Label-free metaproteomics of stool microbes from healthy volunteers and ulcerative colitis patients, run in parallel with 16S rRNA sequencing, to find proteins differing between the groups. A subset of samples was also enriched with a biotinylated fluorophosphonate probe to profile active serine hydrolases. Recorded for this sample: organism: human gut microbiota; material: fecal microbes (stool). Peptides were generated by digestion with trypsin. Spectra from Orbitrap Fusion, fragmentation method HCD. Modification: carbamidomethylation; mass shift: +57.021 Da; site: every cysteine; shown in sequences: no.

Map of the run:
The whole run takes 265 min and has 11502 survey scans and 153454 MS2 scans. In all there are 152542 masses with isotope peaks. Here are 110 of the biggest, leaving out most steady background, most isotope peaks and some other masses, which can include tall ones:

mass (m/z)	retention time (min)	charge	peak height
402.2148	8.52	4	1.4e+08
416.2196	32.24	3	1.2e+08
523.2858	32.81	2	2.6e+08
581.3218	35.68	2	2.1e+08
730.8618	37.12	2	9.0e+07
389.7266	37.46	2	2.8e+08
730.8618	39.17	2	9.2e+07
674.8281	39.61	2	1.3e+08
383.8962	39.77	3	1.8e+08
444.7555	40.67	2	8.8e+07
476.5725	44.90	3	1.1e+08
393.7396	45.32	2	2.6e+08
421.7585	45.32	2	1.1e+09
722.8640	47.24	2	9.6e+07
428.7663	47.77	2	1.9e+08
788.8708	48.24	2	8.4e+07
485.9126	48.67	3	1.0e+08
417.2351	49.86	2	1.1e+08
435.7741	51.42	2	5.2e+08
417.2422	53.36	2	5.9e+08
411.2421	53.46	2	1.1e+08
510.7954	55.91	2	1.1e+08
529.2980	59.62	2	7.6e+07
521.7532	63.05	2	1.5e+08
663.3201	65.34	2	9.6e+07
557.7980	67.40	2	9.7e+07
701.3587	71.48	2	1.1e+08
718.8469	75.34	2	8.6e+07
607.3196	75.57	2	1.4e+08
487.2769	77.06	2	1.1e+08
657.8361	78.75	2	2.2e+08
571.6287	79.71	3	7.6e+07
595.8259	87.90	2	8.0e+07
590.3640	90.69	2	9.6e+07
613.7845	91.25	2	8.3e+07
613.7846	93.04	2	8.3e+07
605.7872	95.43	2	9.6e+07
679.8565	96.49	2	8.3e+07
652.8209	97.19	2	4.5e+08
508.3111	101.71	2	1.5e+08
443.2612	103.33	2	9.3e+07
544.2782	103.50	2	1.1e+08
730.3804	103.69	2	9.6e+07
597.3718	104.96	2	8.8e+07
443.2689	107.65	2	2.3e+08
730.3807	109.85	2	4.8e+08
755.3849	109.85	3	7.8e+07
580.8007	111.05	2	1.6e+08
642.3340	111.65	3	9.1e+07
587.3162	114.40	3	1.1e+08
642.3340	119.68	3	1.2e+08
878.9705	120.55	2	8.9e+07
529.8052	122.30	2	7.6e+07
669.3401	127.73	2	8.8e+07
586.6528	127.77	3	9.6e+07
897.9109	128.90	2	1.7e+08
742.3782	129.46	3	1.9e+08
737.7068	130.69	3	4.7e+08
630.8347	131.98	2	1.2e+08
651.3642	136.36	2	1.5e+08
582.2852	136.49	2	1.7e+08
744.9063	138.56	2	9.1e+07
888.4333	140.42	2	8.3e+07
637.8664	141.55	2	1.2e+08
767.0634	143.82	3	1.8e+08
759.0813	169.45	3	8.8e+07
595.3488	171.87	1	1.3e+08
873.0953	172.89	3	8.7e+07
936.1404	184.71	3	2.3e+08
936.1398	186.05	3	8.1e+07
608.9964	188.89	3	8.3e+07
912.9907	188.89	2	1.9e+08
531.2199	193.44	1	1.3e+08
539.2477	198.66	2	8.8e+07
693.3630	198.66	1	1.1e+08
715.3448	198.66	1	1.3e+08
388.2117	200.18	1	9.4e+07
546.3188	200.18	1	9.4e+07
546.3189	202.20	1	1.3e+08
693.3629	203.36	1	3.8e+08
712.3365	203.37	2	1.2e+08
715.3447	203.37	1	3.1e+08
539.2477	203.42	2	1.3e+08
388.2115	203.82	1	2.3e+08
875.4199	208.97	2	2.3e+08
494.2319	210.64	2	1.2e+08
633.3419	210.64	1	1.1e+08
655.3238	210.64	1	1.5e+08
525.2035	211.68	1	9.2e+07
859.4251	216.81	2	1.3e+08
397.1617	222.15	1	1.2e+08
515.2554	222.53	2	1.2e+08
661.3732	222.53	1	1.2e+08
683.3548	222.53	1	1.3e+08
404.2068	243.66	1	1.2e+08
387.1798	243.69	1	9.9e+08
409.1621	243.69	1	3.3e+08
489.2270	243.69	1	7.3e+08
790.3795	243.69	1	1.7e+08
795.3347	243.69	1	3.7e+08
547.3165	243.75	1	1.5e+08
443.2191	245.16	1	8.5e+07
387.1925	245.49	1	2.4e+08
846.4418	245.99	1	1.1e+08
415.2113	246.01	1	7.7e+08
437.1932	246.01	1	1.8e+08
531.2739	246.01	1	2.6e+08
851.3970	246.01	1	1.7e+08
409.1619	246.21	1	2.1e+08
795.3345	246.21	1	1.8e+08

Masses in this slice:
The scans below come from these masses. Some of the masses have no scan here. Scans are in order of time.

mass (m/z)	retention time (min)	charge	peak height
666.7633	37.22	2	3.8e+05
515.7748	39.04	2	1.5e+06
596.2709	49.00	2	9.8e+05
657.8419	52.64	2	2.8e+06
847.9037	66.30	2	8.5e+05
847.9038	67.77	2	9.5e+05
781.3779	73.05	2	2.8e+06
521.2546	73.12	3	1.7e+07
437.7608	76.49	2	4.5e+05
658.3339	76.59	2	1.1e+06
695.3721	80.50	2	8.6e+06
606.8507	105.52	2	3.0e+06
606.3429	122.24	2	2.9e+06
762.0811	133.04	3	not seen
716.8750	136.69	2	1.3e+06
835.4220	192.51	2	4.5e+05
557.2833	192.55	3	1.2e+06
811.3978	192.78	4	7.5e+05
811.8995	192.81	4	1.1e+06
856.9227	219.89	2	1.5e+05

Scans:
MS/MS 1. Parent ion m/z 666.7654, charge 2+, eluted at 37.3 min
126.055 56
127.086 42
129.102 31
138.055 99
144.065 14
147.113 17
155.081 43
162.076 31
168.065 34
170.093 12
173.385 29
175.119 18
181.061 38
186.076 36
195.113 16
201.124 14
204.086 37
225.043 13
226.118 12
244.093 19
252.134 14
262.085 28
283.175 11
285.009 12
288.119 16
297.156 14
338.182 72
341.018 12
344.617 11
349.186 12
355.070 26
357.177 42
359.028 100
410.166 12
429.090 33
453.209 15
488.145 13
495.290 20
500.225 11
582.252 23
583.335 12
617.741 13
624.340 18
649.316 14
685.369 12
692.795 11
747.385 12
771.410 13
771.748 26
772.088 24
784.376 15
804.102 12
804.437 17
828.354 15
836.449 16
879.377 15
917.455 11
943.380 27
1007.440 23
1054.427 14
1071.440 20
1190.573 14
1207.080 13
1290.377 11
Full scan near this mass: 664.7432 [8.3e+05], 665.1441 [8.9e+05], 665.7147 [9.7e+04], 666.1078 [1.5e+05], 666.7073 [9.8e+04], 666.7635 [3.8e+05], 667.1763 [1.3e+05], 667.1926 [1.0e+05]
Matches:
1. NM[Oxidation]QDM[Oxidation]VEDYR	90%
Fragment assignments: 175.119 (y1+), 338.182 (y2+), 453.209 (y3+), 582.252 (y4+), 828.354 (y6+), 943.380 (y7+), 1071.440 (y8+), 262.085 (b2+), 879.377 (y7-CH4SO+), 1007.440 (y8-CH4SO+), 488.145 (b4-NH3+)

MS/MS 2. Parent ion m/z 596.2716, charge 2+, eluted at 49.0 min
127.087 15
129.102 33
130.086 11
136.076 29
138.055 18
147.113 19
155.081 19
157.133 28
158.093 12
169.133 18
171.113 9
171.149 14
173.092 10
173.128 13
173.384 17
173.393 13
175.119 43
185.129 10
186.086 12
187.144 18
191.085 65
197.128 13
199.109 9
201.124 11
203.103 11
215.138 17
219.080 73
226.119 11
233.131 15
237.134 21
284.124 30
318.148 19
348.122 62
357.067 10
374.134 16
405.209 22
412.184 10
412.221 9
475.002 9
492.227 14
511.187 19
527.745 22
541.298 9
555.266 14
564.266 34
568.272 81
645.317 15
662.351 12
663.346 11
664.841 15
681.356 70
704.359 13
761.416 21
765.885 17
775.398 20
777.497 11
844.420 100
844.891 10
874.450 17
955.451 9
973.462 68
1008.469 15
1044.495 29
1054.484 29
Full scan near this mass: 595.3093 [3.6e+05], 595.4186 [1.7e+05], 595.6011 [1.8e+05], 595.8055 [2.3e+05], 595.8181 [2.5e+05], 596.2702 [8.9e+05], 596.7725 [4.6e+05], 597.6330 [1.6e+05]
Matches:
1. M[Oxidation]AEYIYTER	99%
Fragment assignments: 175.119 (y1+), 405.209 (y3+), 568.272 (y4+), 681.356 (y5+), 844.420 (y6+), 973.462 (y7+), 1044.495 (y8+), 219.080 (b2+), 348.122 (b3+), 511.187 (b4+), 158.093 (y1-NH3+), 663.346 (y5-H2O+), 955.451 (y7-H2O+), 155.081 (b2-CH4SO+), 284.124 (b3-CH4SO+), 191.085 (a2+), 136.076 (imm. Y)

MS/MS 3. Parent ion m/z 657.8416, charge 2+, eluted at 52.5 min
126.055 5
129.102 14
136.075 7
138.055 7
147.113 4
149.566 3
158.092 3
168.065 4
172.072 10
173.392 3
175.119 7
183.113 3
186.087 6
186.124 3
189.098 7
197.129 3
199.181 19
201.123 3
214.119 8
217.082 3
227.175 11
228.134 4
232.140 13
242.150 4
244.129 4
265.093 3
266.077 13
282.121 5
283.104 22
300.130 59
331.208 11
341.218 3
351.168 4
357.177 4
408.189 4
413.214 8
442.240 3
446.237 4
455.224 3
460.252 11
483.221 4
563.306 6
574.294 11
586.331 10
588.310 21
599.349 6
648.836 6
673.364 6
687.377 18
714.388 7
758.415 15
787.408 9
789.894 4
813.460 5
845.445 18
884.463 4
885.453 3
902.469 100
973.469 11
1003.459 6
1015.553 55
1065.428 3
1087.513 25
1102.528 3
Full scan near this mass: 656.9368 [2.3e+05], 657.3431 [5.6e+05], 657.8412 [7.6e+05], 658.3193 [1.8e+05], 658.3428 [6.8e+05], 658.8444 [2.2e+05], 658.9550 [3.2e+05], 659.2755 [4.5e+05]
Matches:
1. NGQLGSAVQEVGR	99%
Fragment assignments: 175.119 (y1+), 232.140 (y2+), 331.208 (y3+), 460.252 (y4+), 588.310 (y5+), 687.377 (y6+), 758.415 (y7+), 845.445 (y8+), 902.469 (y9+), 1015.553 (y10+), 172.072 (b2+), 300.130 (b3+), 413.214 (b4+), 158.092 (y1-NH3+), 442.240 (y4-H2O+), 884.463 (y9-H2O+), 563.306 (y11-H2O++), 282.121 (b3-H2O+), 283.104 (b3-NH3+), 648.836 (p-H2O++), 186.087 (internal GQ), 228.134 (internal VQ), 242.150 (internal QL), 357.177 (internal VQE)

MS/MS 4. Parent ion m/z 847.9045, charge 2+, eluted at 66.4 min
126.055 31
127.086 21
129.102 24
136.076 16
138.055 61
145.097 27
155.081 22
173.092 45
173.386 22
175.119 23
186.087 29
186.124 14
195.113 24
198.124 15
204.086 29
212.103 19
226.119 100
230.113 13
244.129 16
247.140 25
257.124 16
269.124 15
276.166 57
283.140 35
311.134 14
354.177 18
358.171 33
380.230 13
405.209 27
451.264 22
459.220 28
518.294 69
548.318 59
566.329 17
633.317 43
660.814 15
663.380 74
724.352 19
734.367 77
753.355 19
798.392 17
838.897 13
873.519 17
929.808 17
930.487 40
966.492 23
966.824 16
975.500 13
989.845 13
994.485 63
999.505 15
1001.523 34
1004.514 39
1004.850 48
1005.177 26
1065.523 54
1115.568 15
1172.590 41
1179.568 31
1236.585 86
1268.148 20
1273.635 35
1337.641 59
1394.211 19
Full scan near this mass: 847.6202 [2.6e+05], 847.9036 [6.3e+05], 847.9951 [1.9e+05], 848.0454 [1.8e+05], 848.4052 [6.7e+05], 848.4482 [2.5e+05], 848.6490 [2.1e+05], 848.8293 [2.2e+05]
Matches:
1. TAGQTGNAM[Oxidation]LTDLETR	99%
Fragment assignments: 175.119 (y1+), 276.166 (y2+), 405.209 (y3+), 518.294 (y4+), 633.317 (y5+), 734.367 (y6+), 994.485 (y8+), 1065.523 (y9+), 1179.568 (y10+), 1236.585 (y11+), 1337.641 (y12+), 173.092 (b2+), 230.113 (b3+), 358.171 (b4+), 459.220 (b5+), 930.487 (y8-CH4SO+), 1001.523 (y9-CH4SO+), 1115.568 (y10-CH4SO+), 1172.590 (y11-CH4SO+), 1273.635 (y12-CH4SO+), 660.814 (y12-NH3++), 724.352 (y13-H2O++), 753.355 (y14-NH3++), 155.081 (b2-H2O+), 212.103 (b3-H2O+), 145.097 (a2+), 838.897 (p-H2O++), 186.087 (internal GQ), 257.124 (internal AGQ)

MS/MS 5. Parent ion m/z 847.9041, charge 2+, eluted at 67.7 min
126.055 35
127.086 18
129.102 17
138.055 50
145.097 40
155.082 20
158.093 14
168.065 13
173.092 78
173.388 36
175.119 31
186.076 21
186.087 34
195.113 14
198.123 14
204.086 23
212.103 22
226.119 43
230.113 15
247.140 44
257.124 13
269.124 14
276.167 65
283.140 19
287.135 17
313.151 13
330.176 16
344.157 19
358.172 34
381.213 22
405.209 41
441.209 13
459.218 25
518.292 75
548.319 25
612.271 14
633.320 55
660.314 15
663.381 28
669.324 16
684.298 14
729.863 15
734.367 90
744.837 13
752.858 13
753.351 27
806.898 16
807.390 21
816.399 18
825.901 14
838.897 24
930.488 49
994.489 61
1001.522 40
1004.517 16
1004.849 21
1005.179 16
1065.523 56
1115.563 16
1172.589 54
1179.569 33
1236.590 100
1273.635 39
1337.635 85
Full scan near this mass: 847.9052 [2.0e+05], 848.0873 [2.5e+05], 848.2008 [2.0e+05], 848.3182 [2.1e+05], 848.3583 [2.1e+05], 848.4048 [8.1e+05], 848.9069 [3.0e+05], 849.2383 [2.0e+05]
The same precursor as scan 4. Recurring here: that scan's y4+, y5+, y6+, y8+, y9+, y10+, y11+ and y12+.
Matches:
1. TAGQTGNAM[Oxidation]LTDLETR	99%
Fragment assignments: 175.119 (y1+), 276.167 (y2+), 405.209 (y3+), 518.292 (y4+), 633.320 (y5+), 734.367 (y6+), 994.489 (y8+), 1065.523 (y9+), 1179.569 (y10+), 1236.590 (y11+), 1337.635 (y12+), 669.324 (y12++), 173.092 (b2+), 230.113 (b3+), 358.172 (b4+), 459.218 (b5+), 158.093 (y1-NH3+), 930.488 (y8-CH4SO+), 1001.522 (y9-CH4SO+), 1115.563 (y10-CH4SO+), 1172.589 (y11-CH4SO+), 1273.635 (y12-CH4SO+), 660.314 (y12-H2O++), 752.858 (y14-H2O++), 753.351 (y14-NH3++), 155.082 (b2-H2O+), 212.103 (b3-H2O+), 441.209 (b5-H2O+), 612.271 (b7-H2O+), 684.298 (b8-NH3+), 145.097 (a2+), 330.176 (a4+), 838.897 (p-H2O++), 186.087 (internal GQ), 257.124 (internal AGQ), 269.124 (internal GQT-H2O), 287.135 (internal GQT), 344.157 (internal GQTG)

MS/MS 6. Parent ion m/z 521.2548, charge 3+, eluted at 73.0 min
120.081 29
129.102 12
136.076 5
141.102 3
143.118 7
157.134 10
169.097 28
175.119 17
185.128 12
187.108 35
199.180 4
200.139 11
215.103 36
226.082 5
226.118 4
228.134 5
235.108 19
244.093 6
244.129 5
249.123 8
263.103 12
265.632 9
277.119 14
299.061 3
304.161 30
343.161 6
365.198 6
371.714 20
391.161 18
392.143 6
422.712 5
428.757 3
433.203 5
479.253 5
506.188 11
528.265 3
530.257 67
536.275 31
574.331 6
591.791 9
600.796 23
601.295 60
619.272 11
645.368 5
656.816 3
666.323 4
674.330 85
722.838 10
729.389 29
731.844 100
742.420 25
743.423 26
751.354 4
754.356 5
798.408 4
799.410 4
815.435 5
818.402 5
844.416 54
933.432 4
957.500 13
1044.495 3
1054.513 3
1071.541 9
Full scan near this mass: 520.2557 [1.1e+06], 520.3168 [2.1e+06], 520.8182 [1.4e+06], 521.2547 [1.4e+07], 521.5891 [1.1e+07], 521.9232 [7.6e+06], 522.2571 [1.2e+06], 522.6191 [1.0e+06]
Matches:
1. VDFENIDKAPEER	99%
Fragment assignments: 175.119 (y1+), 304.161 (y2+), 433.203 (y3+), 530.257 (y4+), 265.632 (y4++), 601.295 (y5+), 729.389 (y6+), 365.198 (y6++), 844.416 (y7+), 422.712 (y7++), 957.500 (y8+), 479.253 (y8++), 1071.541 (y9+), 536.275 (y9++), 600.796 (y10++), 674.330 (y11++), 731.844 (y12++), 215.103 (b2+), 1054.513 (y9-NH3+), 591.791 (y10-H2O++), 722.838 (y12-H2O++), 187.108 (a2+), 141.102 (internal AP-CO), 169.097 (internal AP), 200.139 (internal KA), 226.082 (internal EN-H2O), 228.134 (internal NI), 235.108 (internal DF-CO), 244.093 (internal EN), 244.129 (internal DK), 249.123 (internal FE-CO), 263.103 (internal DF), 277.119 (internal FE), 343.161 (internal NID), 391.161 (internal FEN), 392.143 (internal DFE), 506.188 (internal DFEN), 120.081 (imm. F)

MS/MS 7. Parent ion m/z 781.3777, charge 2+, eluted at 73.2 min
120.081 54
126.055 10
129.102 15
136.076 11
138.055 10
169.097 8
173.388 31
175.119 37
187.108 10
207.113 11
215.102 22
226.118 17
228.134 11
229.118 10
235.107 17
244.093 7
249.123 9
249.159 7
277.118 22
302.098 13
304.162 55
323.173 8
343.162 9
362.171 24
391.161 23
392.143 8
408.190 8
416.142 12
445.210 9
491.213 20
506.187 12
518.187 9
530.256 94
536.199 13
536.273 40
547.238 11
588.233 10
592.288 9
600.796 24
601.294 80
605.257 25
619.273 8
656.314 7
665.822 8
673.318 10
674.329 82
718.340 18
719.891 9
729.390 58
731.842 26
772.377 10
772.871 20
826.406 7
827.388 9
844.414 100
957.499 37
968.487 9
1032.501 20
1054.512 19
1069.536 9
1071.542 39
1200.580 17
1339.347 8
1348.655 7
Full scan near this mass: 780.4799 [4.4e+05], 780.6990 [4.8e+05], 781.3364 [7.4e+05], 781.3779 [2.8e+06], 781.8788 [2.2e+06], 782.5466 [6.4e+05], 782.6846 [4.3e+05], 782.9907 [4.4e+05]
Same neutral mass as scan 6, at another charge and at about the same time. Shared peaks include that scan's y6+, y7+, y8+, y9+, y9++, y10++, y11++ and y12++.
Matches:
1. VDFENIDKAPEER	99%
Fragment assignments: 175.119 (y1+), 304.162 (y2+), 530.256 (y4+), 601.294 (y5+), 729.390 (y6+), 844.414 (y7+), 957.499 (y8+), 1071.542 (y9+), 536.273 (y9++), 1200.580 (y10+), 600.796 (y10++), 674.329 (y11++), 731.842 (y12++), 215.102 (b2+), 362.171 (b3+), 491.213 (b4+), 605.257 (b5+), 718.340 (b6+), 1032.501 (b9+), 826.406 (y7-H2O+), 827.388 (y7-NH3+), 1054.512 (y9-NH3+), 592.288 (y10-NH3++), 665.822 (y11-NH3++), 588.233 (b5-NH3+), 187.108 (a2+), 772.377 (p-H2O++), 772.871 (p-NH3++), 169.097 (internal AP), 228.134 (internal NI), 229.118 (internal ID), 244.093 (internal EN), 249.123 (internal FE-CO), 277.118 (internal FE), 343.162 (internal NID), 391.161 (internal FEN), 392.143 (internal DFE), 506.187 (internal DFEN), 120.081 (imm. F)

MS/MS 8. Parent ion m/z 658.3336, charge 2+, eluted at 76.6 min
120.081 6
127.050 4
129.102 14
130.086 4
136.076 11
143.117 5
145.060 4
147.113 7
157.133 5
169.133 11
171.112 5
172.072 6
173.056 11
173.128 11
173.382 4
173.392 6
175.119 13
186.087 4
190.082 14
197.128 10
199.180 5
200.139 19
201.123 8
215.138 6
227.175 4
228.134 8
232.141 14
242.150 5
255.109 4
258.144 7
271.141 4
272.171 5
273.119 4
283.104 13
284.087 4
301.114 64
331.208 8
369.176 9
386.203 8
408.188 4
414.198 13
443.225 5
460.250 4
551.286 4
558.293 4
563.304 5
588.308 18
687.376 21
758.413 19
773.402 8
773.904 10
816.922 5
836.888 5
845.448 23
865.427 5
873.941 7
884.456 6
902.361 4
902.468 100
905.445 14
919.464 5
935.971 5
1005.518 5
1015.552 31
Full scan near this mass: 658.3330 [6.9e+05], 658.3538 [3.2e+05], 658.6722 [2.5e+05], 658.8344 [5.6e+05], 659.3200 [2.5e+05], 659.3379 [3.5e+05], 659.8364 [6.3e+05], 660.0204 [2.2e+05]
Against scan 3, this peptide measures about 0.98 Da heavier. The peaks in common include that scan's y3+, y4+, y5+, y6+, y7+, y8+, y9+ and y10+. Moved by the same mass: that scan's b2+ to 173.056, b3+ to 301.114, b4+ to 414.198.
Matches:
1. N[Deamidated]GQLGSAVQEVGR	95%
Fragment assignments: 175.119 (y1+), 232.141 (y2+), 331.208 (y3+), 460.250 (y4+), 588.308 (y5+), 687.376 (y6+), 758.413 (y7+), 845.448 (y8+), 902.468 (y9+), 1015.552 (y10+), 173.056 (b2+), 301.114 (b3+), 414.198 (b4+), 443.225 (y4-NH3+), 884.456 (y9-H2O+), 563.304 (y11-H2O++), 283.104 (b3-H2O+), 284.087 (b3-NH3+), 145.060 (a2+), 273.119 (a3+), 386.203 (a4+), 143.117 (internal LG-CO), 171.112 (internal LG), 186.087 (internal GQ), 200.139 (internal VQ-CO), 228.134 (internal VQ), 242.150 (internal QL), 258.144 (internal LGS)

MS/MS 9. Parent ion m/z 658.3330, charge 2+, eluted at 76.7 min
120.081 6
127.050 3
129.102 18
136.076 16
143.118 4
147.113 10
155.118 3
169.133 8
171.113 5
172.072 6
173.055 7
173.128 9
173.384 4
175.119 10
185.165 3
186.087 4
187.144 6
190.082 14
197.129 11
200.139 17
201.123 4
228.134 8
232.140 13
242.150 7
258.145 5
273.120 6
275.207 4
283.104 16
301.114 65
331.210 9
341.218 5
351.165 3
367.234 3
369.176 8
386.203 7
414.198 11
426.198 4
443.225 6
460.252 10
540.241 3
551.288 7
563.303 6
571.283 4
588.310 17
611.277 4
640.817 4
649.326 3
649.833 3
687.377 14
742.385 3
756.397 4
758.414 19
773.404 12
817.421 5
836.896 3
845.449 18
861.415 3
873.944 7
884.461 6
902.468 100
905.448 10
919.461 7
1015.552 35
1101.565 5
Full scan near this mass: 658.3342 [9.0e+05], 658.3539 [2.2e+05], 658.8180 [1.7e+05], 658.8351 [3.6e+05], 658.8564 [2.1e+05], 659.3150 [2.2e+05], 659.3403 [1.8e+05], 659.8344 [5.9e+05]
Same precursor as scan 8 and at about the same time. The peaks in common include that scan's y3+, y4+, y5+, y6+, y7+, y8+, y9+ and y10+.
Matches:
1. N[Deamidated]GQLGSAVQEVGR	98%
Fragment assignments: 175.119 (y1+), 232.140 (y2+), 331.210 (y3+), 460.252 (y4+), 588.310 (y5+), 687.377 (y6+), 758.414 (y7+), 845.449 (y8+), 902.468 (y9+), 1015.552 (y10+), 173.055 (b2+), 301.114 (b3+), 414.198 (b4+), 443.225 (y4-NH3+), 571.283 (y5-NH3+), 884.461 (y9-H2O+), 563.303 (y11-H2O++), 283.104 (b3-H2O+), 540.241 (b6-H2O+), 611.277 (b7-H2O+), 273.120 (a3+), 386.203 (a4+), 649.326 (p-H2O++), 143.118 (internal LG-CO), 171.113 (internal LG), 186.087 (internal GQ), 200.139 (internal VQ-CO), 228.134 (internal VQ), 242.150 (internal QL), 258.145 (internal LGS), 649.833 (p-H2O++ M+1)

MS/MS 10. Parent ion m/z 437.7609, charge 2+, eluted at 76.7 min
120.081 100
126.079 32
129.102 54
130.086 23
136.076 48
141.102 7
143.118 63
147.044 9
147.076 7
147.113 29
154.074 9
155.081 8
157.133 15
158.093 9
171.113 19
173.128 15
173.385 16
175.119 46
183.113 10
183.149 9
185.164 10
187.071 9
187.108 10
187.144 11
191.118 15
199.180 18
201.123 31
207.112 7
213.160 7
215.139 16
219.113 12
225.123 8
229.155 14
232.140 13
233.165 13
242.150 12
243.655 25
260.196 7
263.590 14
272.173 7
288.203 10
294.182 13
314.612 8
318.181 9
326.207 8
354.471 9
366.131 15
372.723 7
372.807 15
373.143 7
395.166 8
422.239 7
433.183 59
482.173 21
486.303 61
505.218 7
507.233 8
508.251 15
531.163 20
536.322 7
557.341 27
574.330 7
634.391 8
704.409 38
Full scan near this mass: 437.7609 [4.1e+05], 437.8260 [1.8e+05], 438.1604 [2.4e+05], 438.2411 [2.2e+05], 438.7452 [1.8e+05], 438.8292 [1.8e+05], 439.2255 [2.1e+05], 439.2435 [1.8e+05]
Matches:
1. GIFAPTLR	95%
Fragment assignments: 175.119 (y1+), 288.203 (y2+), 486.303 (y4+), 243.655 (y4++), 557.341 (y5+), 704.409 (y6+), 171.113 (b2+), 318.181 (b3+), 158.093 (y1-NH3+), 143.118 (a2+), 120.081 (imm. F)

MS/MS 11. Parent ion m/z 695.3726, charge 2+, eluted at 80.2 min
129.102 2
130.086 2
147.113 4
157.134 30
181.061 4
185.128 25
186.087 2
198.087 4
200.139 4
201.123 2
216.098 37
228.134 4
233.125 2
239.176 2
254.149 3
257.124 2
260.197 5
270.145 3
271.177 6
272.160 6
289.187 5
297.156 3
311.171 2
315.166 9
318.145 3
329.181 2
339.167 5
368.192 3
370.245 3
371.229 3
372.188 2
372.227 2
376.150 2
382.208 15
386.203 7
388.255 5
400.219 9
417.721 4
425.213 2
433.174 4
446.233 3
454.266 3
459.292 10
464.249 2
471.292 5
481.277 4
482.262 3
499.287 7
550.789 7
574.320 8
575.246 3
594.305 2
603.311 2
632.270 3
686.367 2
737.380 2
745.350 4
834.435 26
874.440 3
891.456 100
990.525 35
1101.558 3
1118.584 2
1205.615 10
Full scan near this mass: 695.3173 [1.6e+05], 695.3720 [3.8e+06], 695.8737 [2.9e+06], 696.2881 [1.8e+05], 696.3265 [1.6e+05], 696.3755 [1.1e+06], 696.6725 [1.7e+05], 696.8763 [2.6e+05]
Matches:
1. ALSQVGPYDAQLK	99%
Fragment assignments: 147.113 (y1+), 260.197 (y2+), 388.255 (y3+), 459.292 (y4+), 574.320 (y5+), 737.380 (y6+), 834.435 (y7+), 417.721 (y7++), 891.456 (y8+), 446.233 (y8++), 990.525 (y9+), 1118.584 (y10+), 1205.615 (y11+), 603.311 (y11++), 185.128 (b2+), 272.160 (b3+), 400.219 (b4+), 499.287 (b5+), 129.102 (y1-H2O+), 130.086 (y1-NH3+), 370.245 (y3-H2O+), 371.229 (y3-NH3+), 1101.558 (y10-NH3+), 550.789 (y10-H2O++), 594.305 (y11-H2O++), 254.149 (b3-H2O+), 382.208 (b4-H2O+), 481.277 (b5-H2O+), 482.262 (b5-NH3+), 157.134 (a2+), 372.227 (a4+), 471.292 (a5+), 686.367 (p-H2O++), 198.087 (internal SQ-H2O), 200.139 (internal QV-CO), 201.123 (internal LS), 216.098 (internal SQ), 228.134 (internal QV), 297.156 (internal SQV-H2O), 311.171 (internal LSQ-H2O), 315.166 (internal SQV), 318.145 (internal GPY), 329.181 (internal LSQ), 372.188 (internal SQVG), 376.150 (internal PYD), 433.174 (internal GPYD), 575.246 (internal PYDAQ)

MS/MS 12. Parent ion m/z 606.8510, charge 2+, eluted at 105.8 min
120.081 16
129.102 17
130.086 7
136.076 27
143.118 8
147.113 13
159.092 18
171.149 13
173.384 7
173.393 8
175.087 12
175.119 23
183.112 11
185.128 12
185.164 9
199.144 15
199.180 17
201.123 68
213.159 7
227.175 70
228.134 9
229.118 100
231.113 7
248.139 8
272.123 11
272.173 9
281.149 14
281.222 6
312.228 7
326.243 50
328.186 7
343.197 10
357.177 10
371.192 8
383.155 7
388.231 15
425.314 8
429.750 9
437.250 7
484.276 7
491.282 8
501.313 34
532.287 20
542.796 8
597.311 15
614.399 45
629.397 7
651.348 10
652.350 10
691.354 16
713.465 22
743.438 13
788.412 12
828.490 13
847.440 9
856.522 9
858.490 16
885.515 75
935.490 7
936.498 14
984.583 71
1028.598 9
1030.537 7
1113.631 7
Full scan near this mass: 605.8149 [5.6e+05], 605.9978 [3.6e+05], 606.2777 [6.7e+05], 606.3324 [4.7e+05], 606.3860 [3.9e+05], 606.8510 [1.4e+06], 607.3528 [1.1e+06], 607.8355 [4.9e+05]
Matches:
1. VEVGDVILVNR	99%
Fragment assignments: 175.119 (y1+), 388.231 (y3+), 501.313 (y4+), 614.399 (y5+), 713.465 (y6+), 828.490 (y7+), 885.515 (y8+), 984.583 (y9+), 1113.631 (y10+), 229.118 (b2+), 328.186 (b3+), 484.276 (y9-NH3++), 201.123 (a2+), 185.164 (internal VI-CO), 199.180 (internal IL-CO), 213.159 (internal VI), 227.175 (internal IL), 272.123 (internal VGD), 326.243 (internal VIL), 371.192 (internal VGDV), 425.314 (internal VILV)

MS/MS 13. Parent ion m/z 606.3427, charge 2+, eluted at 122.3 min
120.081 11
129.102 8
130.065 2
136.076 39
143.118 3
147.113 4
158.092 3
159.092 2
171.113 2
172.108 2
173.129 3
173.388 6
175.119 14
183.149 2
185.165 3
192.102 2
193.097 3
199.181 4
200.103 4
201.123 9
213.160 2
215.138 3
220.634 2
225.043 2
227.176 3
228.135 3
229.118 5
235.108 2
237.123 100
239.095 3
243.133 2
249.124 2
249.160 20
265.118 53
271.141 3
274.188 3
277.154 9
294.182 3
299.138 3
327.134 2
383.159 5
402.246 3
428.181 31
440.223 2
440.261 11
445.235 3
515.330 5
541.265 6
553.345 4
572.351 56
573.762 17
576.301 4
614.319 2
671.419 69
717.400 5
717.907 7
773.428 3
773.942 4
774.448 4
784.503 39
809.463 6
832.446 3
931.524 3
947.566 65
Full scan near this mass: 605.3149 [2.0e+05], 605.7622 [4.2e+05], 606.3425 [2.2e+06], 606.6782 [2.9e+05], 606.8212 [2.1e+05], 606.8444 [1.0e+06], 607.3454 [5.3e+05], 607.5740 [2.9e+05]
Matches:
1. TYYIVGLQVR	99%
Fragment assignments: 175.119 (y1+), 274.188 (y2+), 402.246 (y3+), 515.330 (y4+), 572.351 (y5+), 671.419 (y6+), 784.503 (y7+), 947.566 (y8+), 265.118 (b2+), 428.181 (b3+), 541.265 (b4+), 158.092 (y1-NH3+), 237.123 (a2+), 143.118 (internal GL-CO), 171.113 (internal GL), 185.165 (internal IV-CO), 213.160 (internal IV), 228.135 (internal QV), 249.160 (internal YI-CO), 277.154 (internal YI), 299.138 (internal YY-CO), 327.134 (internal YY), 136.076 (imm. Y)

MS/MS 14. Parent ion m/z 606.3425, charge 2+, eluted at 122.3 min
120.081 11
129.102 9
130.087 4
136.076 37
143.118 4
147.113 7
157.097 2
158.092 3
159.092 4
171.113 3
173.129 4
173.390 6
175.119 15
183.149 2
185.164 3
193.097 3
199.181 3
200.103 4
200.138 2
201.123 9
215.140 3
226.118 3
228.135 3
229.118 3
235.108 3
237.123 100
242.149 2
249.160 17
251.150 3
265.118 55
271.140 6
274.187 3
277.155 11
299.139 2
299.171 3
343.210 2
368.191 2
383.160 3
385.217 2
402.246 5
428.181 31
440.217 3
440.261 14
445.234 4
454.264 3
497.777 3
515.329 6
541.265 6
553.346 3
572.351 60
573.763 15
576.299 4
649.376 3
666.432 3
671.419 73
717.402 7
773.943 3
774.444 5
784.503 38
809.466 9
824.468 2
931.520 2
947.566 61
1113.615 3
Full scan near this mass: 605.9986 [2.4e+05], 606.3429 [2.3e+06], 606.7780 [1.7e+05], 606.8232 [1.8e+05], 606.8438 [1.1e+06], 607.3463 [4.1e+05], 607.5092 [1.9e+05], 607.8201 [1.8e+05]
The same precursor as scan 13 and at about the same time. Recurring here: scan 13's y1+, y2+, y3+, y4+, y5+, y6+, y7+ and y8+.
Matches:
1. TYYIVGLQVR	99%
Fragment assignments: 175.119 (y1+), 274.187 (y2+), 402.246 (y3+), 515.329 (y4+), 572.351 (y5+), 671.419 (y6+), 784.503 (y7+), 947.566 (y8+), 265.118 (b2+), 428.181 (b3+), 541.265 (b4+), 158.092 (y1-NH3+), 385.217 (y3-NH3+), 237.123 (a2+), 129.102 (internal VG-CO), 143.118 (internal GL-CO), 157.097 (internal VG), 171.113 (internal GL), 200.138 (internal QV-CO), 228.135 (internal QV), 242.149 (internal LQ), 249.160 (internal YI-CO), 277.155 (internal YI), 299.171 (internal GLQ), 440.217 (internal YYI), 136.076 (imm. Y)

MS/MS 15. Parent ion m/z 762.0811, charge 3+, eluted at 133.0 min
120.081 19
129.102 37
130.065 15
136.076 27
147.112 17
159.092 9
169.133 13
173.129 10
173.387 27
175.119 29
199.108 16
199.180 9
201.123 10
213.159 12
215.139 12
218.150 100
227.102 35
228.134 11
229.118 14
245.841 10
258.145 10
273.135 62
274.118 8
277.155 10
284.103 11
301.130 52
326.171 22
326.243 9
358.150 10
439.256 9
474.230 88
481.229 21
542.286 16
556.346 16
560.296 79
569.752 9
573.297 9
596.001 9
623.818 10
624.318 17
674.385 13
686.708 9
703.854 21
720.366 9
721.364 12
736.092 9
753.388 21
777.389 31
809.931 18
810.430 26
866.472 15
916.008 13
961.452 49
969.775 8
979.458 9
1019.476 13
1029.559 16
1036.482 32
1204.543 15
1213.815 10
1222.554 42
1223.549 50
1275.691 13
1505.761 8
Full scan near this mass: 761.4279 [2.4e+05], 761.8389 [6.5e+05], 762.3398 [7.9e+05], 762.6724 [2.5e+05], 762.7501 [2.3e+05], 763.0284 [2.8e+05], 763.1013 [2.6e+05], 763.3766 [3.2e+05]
Matches:
1. LNPEVIIVGGGINHAEDPVAAAK	90%
Fragment assignments: 147.112 (y1+), 218.150 (y2+), 556.346 (y6+), 703.854 (y15++), 1505.761 (y16+), 753.388 (y16++), 809.931 (y17++), 866.472 (y18++), 916.008 (y19++), 228.134 (b2+), 129.102 (y1-H2O+), 201.123 (y2-NH3+), 810.430 (y17++ M+1)

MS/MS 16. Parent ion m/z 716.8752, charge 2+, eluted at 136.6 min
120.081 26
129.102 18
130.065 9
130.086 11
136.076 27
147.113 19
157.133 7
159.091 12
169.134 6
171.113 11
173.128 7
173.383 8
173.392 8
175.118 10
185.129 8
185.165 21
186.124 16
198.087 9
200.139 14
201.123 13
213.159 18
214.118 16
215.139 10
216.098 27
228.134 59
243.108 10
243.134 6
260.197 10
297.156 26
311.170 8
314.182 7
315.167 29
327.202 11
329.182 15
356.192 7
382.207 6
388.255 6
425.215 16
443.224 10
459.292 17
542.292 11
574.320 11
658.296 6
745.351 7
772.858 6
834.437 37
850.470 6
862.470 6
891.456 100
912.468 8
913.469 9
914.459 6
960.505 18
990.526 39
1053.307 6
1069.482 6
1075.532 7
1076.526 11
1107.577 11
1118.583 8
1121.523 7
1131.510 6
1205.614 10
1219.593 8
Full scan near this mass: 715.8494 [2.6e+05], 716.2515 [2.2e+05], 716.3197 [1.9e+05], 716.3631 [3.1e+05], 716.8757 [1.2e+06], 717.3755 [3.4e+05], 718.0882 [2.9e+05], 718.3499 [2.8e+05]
Against scan 11, this peptide measures about 43.01 Da heavier. Recurring here: that scan's y3+, y4+, y5+, y7+, y8+, y9+, y10+ and y11+. Moved by the same mass: that scan's b2+ to 228.134, b3+ to 315.167, b4+ to 443.224, b5+ to 542.292.
Matches:
1. [Carbamyl]-ALSQVGPYDAQLK	85%
Fragment assignments: 147.113 (y1+), 260.197 (y2+), 388.255 (y3+), 459.292 (y4+), 574.320 (y5+), 834.437 (y7+), 891.456 (y8+), 990.526 (y9+), 1118.583 (y10+), 1205.614 (y11+), 228.134 (b2+), 315.167 (b3+), 443.224 (b4+), 542.292 (b5+), 129.102 (y1-H2O+), 130.086 (y1-NH3+), 297.156 (b3-H2O+), 425.215 (b4-H2O+), 200.139 (a2+), 173.128 (internal LS-CO), 198.087 (internal SQ-H2O), 201.123 (internal LS), 216.098 (internal SQ), 311.170 (internal LSQ-H2O), 329.182 (internal LSQ), 382.207 (internal QVGP), 136.076 (imm. Y)

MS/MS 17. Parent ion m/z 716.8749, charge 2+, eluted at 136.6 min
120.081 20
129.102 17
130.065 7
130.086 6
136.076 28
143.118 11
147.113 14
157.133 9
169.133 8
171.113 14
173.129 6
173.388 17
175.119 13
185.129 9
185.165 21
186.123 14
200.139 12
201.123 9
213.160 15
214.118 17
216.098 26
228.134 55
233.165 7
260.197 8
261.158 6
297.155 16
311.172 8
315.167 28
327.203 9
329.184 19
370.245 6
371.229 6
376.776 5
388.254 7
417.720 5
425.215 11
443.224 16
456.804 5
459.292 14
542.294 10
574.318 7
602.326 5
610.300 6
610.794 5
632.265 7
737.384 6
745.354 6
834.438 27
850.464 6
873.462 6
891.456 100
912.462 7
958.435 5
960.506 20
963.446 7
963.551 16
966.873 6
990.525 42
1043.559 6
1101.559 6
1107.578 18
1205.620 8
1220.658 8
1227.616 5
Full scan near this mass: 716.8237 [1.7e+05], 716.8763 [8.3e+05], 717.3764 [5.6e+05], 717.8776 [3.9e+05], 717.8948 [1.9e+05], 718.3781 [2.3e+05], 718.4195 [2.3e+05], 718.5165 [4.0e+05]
Same precursor as scan 16 and at about the same time. Shared peaks include scan 16's y2+, y3+, y4+, y5+, y7+, y8+, y9+ and y11+.
Matches:
1. [Carbamyl]-ALSQVGPYDAQLK	85%
Fragment assignments: 147.113 (y1+), 260.197 (y2+), 388.254 (y3+), 459.292 (y4+), 574.318 (y5+), 737.384 (y6+), 834.438 (y7+), 417.720 (y7++), 891.456 (y8+), 990.525 (y9+), 1205.620 (y11+), 228.134 (b2+), 315.167 (b3+), 443.224 (b4+), 542.294 (b5+), 129.102 (y1-H2O+), 130.086 (y1-NH3+), 370.245 (y3-H2O+), 371.229 (y3-NH3+), 1101.559 (y10-NH3+), 297.155 (b3-H2O+), 425.215 (b4-H2O+), 200.139 (a2+), 173.129 (internal LS-CO), 201.123 (internal LS), 216.098 (internal SQ), 311.172 (internal LSQ-H2O), 329.184 (internal LSQ), 136.076 (imm. Y)

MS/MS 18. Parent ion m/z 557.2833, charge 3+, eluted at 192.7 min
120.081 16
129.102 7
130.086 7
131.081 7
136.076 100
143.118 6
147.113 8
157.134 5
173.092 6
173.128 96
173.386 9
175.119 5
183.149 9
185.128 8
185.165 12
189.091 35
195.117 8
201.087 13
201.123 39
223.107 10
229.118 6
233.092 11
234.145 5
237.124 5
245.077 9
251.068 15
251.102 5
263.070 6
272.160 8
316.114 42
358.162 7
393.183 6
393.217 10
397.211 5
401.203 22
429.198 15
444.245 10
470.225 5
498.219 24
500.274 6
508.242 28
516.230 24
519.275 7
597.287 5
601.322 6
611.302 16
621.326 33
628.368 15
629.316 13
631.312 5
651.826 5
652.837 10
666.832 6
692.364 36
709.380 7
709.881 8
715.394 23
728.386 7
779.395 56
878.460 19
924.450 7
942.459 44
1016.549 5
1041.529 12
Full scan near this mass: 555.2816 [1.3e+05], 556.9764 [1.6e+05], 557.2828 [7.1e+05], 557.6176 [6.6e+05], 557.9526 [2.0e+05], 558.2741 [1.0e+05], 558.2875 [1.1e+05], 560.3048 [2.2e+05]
Matches:
1. SIAEDIVYSALDM[Oxidation]VK	99%
Fragment assignments: 147.113 (y1+), 393.217 (y3+), 508.242 (y4+), 621.326 (y5+), 692.364 (y6+), 779.395 (y7+), 942.459 (y8+), 1041.529 (y9+), 201.123 (b2+), 272.160 (b3+), 401.203 (b4+), 516.230 (b5+), 629.316 (b6+), 728.386 (b7+), 129.102 (y1-H2O+), 130.086 (y1-NH3+), 444.245 (y4-CH4SO+), 628.368 (y6-CH4SO+), 715.394 (y7-CH4SO+), 878.460 (y8-CH4SO+), 924.450 (y8-H2O+), 498.219 (b5-H2O+), 611.302 (b6-H2O+), 173.128 (a2+), 601.322 (a6+), 157.134 (internal IA-CO), 173.092 (internal AE-CO), 185.128 (internal IA), 201.087 (internal AE), 223.107 (internal YS-CO), 229.118 (internal DI), 233.092 (internal YS-H2O), 245.077 (internal ED), 251.102 (internal YS), 263.070 (internal DM[Oxidation]), 316.114 (internal AED), 358.162 (internal EDI), 429.198 (internal IAED), 136.076 (imm. Y)

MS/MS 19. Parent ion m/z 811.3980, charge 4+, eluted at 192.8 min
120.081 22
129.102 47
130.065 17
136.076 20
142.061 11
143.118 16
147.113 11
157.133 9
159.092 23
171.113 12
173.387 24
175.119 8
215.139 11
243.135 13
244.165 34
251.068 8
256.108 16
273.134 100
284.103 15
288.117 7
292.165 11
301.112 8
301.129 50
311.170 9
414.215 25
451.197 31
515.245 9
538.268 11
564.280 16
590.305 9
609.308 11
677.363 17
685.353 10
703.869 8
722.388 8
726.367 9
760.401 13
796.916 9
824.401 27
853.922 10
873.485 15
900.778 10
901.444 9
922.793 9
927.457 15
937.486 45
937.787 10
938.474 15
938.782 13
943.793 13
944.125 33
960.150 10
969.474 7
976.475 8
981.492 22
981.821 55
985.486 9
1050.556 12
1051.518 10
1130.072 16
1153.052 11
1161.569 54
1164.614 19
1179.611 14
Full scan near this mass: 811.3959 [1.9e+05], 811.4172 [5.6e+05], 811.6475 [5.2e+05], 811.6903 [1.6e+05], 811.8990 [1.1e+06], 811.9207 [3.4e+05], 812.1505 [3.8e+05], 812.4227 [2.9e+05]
Matches:
1. NWLESYKPEELFDANGAVKDDVLAFM[Oxidation]PK	99%
Fragment assignments: 147.113 (y1+), 244.165 (y2+), 538.268 (y4+), 609.308 (y5+), 722.388 (y6+), 1051.518 (y9+), 1179.611 (y10+), 590.305 (y10++), 703.869 (y13++), 853.922 (y16++), 927.457 (y17++), 1161.569 (y21++), 900.778 (y24+++), 943.793 (y25+++), 981.492 (y26+++), 301.129 (b2+), 414.215 (b3+), 129.102 (y1-H2O+), 1153.052 (y21-NH3++), 284.103 (b2-NH3+), 273.134 (a2+), 143.118 (internal AV-CO), 171.113 (internal AV), 215.139 (internal LE-CO), 243.135 (internal LE), 292.165 (internal YK), 301.112 (internal DAN), 120.081 (imm. F), 136.076 (imm. Y), 159.092 (imm. W), 944.125 (y25+++ M+1), 981.821 (y26+++ M+1)

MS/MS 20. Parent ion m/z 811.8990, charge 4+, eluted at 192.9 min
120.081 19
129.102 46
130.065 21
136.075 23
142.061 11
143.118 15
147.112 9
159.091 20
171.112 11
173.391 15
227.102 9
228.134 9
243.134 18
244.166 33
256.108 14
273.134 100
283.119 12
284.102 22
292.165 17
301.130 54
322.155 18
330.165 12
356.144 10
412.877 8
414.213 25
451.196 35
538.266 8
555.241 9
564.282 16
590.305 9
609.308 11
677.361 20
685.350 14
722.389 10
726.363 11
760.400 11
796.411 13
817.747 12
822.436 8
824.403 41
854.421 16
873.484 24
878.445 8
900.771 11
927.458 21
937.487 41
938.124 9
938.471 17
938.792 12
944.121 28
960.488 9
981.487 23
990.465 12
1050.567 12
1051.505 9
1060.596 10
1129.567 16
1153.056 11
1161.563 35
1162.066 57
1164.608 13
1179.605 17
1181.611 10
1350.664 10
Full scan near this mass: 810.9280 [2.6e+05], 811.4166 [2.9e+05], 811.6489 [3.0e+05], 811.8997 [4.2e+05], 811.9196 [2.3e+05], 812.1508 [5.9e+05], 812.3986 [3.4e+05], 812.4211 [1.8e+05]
Matches:
1. NWLESYKPEELFDANGAVKDDVLAFM[Oxidation]PK picked at isotope +2	90%
Fragment assignments: 147.112 (y1+), 244.166 (y2+), 538.266 (y4+), 609.308 (y5+), 722.389 (y6+), 1051.505 (y9+), 1179.605 (y10+), 590.305 (y10++), 796.411 (y15++), 927.458 (y17++), 1161.563 (y21++), 1350.664 (y24++), 900.771 (y24+++), 981.487 (y26+++), 301.130 (b2+), 414.213 (b3+), 129.102 (y1-H2O+), 1129.567 (y21-CH4SO++), 1153.056 (y21-NH3++), 283.119 (b2-H2O+), 284.102 (b2-NH3+), 273.134 (a2+), 143.118 (internal AV-CO), 171.112 (internal AV), 227.102 (internal PE), 228.134 (internal GAV), 243.134 (internal LE), 292.165 (internal YK), 330.165 (internal LES), 356.144 (internal PEE), 120.081 (imm. F), 136.075 (imm. Y), 159.091 (imm. W), 1162.066 (y21++ M+1)

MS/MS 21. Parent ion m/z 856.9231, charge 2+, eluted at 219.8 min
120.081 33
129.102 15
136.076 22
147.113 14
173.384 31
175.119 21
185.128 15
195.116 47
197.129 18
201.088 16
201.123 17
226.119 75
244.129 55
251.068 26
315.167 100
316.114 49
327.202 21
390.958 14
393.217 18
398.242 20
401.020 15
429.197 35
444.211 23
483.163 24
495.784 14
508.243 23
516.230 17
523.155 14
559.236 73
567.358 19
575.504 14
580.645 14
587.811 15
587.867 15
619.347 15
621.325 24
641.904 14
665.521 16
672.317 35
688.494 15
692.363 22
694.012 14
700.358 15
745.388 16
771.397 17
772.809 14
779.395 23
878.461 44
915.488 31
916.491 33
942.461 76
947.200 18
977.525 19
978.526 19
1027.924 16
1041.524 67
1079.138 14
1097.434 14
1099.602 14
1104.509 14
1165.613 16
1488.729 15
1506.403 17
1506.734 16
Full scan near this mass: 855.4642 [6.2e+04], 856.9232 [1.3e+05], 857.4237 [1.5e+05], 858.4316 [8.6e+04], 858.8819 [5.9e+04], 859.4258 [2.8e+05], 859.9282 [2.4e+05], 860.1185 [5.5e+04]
Compared with scan 18, this peptide measures about 43.00 Da heavier. Recurring here: that scan's y1+, y3+, y4+, y5+, y6+, y7+, y8+ and y9+. Shifted by that mass: scan 18's b2+ to 244.129, b3+ to 315.167, b4+ to 444.211, b5+ to 559.236, b6+ to 672.317.
Matches:
1. [Carbamyl]-SIAEDIVYSALDM[Oxidation]VK	90%
Fragment assignments: 147.113 (y1+), 393.217 (y3+), 508.243 (y4+), 621.325 (y5+), 692.363 (y6+), 779.395 (y7+), 942.461 (y8+), 1041.524 (y9+), 244.129 (b2+), 315.167 (b3+), 444.211 (b4+), 559.236 (b5+), 672.317 (b6+), 771.397 (b7+), 129.102 (y1-H2O+), 878.461 (y8-CH4SO+), 977.525 (y9-CH4SO+), 226.119 (b2-H2O+), 185.128 (internal IA), 201.088 (internal AE), 316.114 (internal AED), 429.197 (internal IAED), 136.076 (imm. Y), 978.526 (y9-CH4SO+ M+1)

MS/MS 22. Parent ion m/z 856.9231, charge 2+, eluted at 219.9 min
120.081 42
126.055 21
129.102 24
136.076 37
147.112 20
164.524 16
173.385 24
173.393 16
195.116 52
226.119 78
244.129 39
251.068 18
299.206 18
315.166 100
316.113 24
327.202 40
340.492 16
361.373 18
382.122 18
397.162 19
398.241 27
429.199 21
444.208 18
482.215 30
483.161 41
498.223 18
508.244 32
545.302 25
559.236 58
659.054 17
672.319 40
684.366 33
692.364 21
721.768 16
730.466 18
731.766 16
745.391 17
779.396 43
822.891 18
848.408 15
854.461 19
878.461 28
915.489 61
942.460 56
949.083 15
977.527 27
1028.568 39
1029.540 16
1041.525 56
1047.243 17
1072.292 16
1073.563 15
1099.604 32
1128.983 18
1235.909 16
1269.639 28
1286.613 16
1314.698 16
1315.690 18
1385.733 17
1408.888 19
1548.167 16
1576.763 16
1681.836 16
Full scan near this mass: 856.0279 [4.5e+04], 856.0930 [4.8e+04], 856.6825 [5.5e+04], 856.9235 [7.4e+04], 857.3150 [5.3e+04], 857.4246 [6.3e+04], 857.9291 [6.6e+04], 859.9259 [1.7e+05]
The same precursor as scan 21 and at about the same time. Recurring here: that scan's b5+, b6+, y1+, y4+, y6+, y7+, y8+ and y9+.
Matches:
1. [Carbamyl]-SIAEDIVYSALDM[Oxidation]VK	90%
Fragment assignments: 147.112 (y1+), 508.244 (y4+), 692.364 (y6+), 779.396 (y7+), 942.460 (y8+), 1041.525 (y9+), 1269.639 (y11+), 244.129 (b2+), 315.166 (b3+), 444.208 (b4+), 559.236 (b5+), 672.319 (b6+), 129.102 (y1-H2O+), 878.461 (y8-CH4SO+), 977.527 (y9-CH4SO+), 226.119 (b2-H2O+), 848.408 (p-NH3++), 316.113 (internal AED), 429.199 (internal IAED), 136.076 (imm. Y)

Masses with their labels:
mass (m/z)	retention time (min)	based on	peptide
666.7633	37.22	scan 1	NM[Oxidation]QDM[Oxidation]VEDYR
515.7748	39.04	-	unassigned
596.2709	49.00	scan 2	M[Oxidation]AEYIYTER
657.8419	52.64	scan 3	NGQLGSAVQEVGR
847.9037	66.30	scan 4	TAGQTGNAM[Oxidation]LTDLETR
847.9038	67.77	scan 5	TAGQTGNAM[Oxidation]LTDLETR
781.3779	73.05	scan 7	VDFENIDKAPEER
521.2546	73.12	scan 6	VDFENIDKAPEER
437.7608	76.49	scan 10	GIFAPTLR
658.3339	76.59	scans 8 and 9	N[Deamidated]GQLGSAVQEVGR
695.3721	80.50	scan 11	ALSQVGPYDAQLK
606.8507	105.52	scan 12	VEVGDVILVNR
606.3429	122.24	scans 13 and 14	TYYIVGLQVR
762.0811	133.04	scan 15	LNPEVIIVGGGINHAEDPVAAAK
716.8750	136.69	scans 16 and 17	[Carbamyl]-ALSQVGPYDAQLK
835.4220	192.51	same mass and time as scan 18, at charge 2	SIAEDIVYSALDM[Oxidation]VK
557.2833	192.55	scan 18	SIAEDIVYSALDM[Oxidation]VK
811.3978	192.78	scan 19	NWLESYKPEELFDANGAVKDDVLAFM[Oxidation]PK
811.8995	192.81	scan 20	NWLESYKPEELFDANGAVKDDVLAFM[Oxidation]PK picked at isotope +2
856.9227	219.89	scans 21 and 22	[Carbamyl]-SIAEDIVYSALDM[Oxidation]VK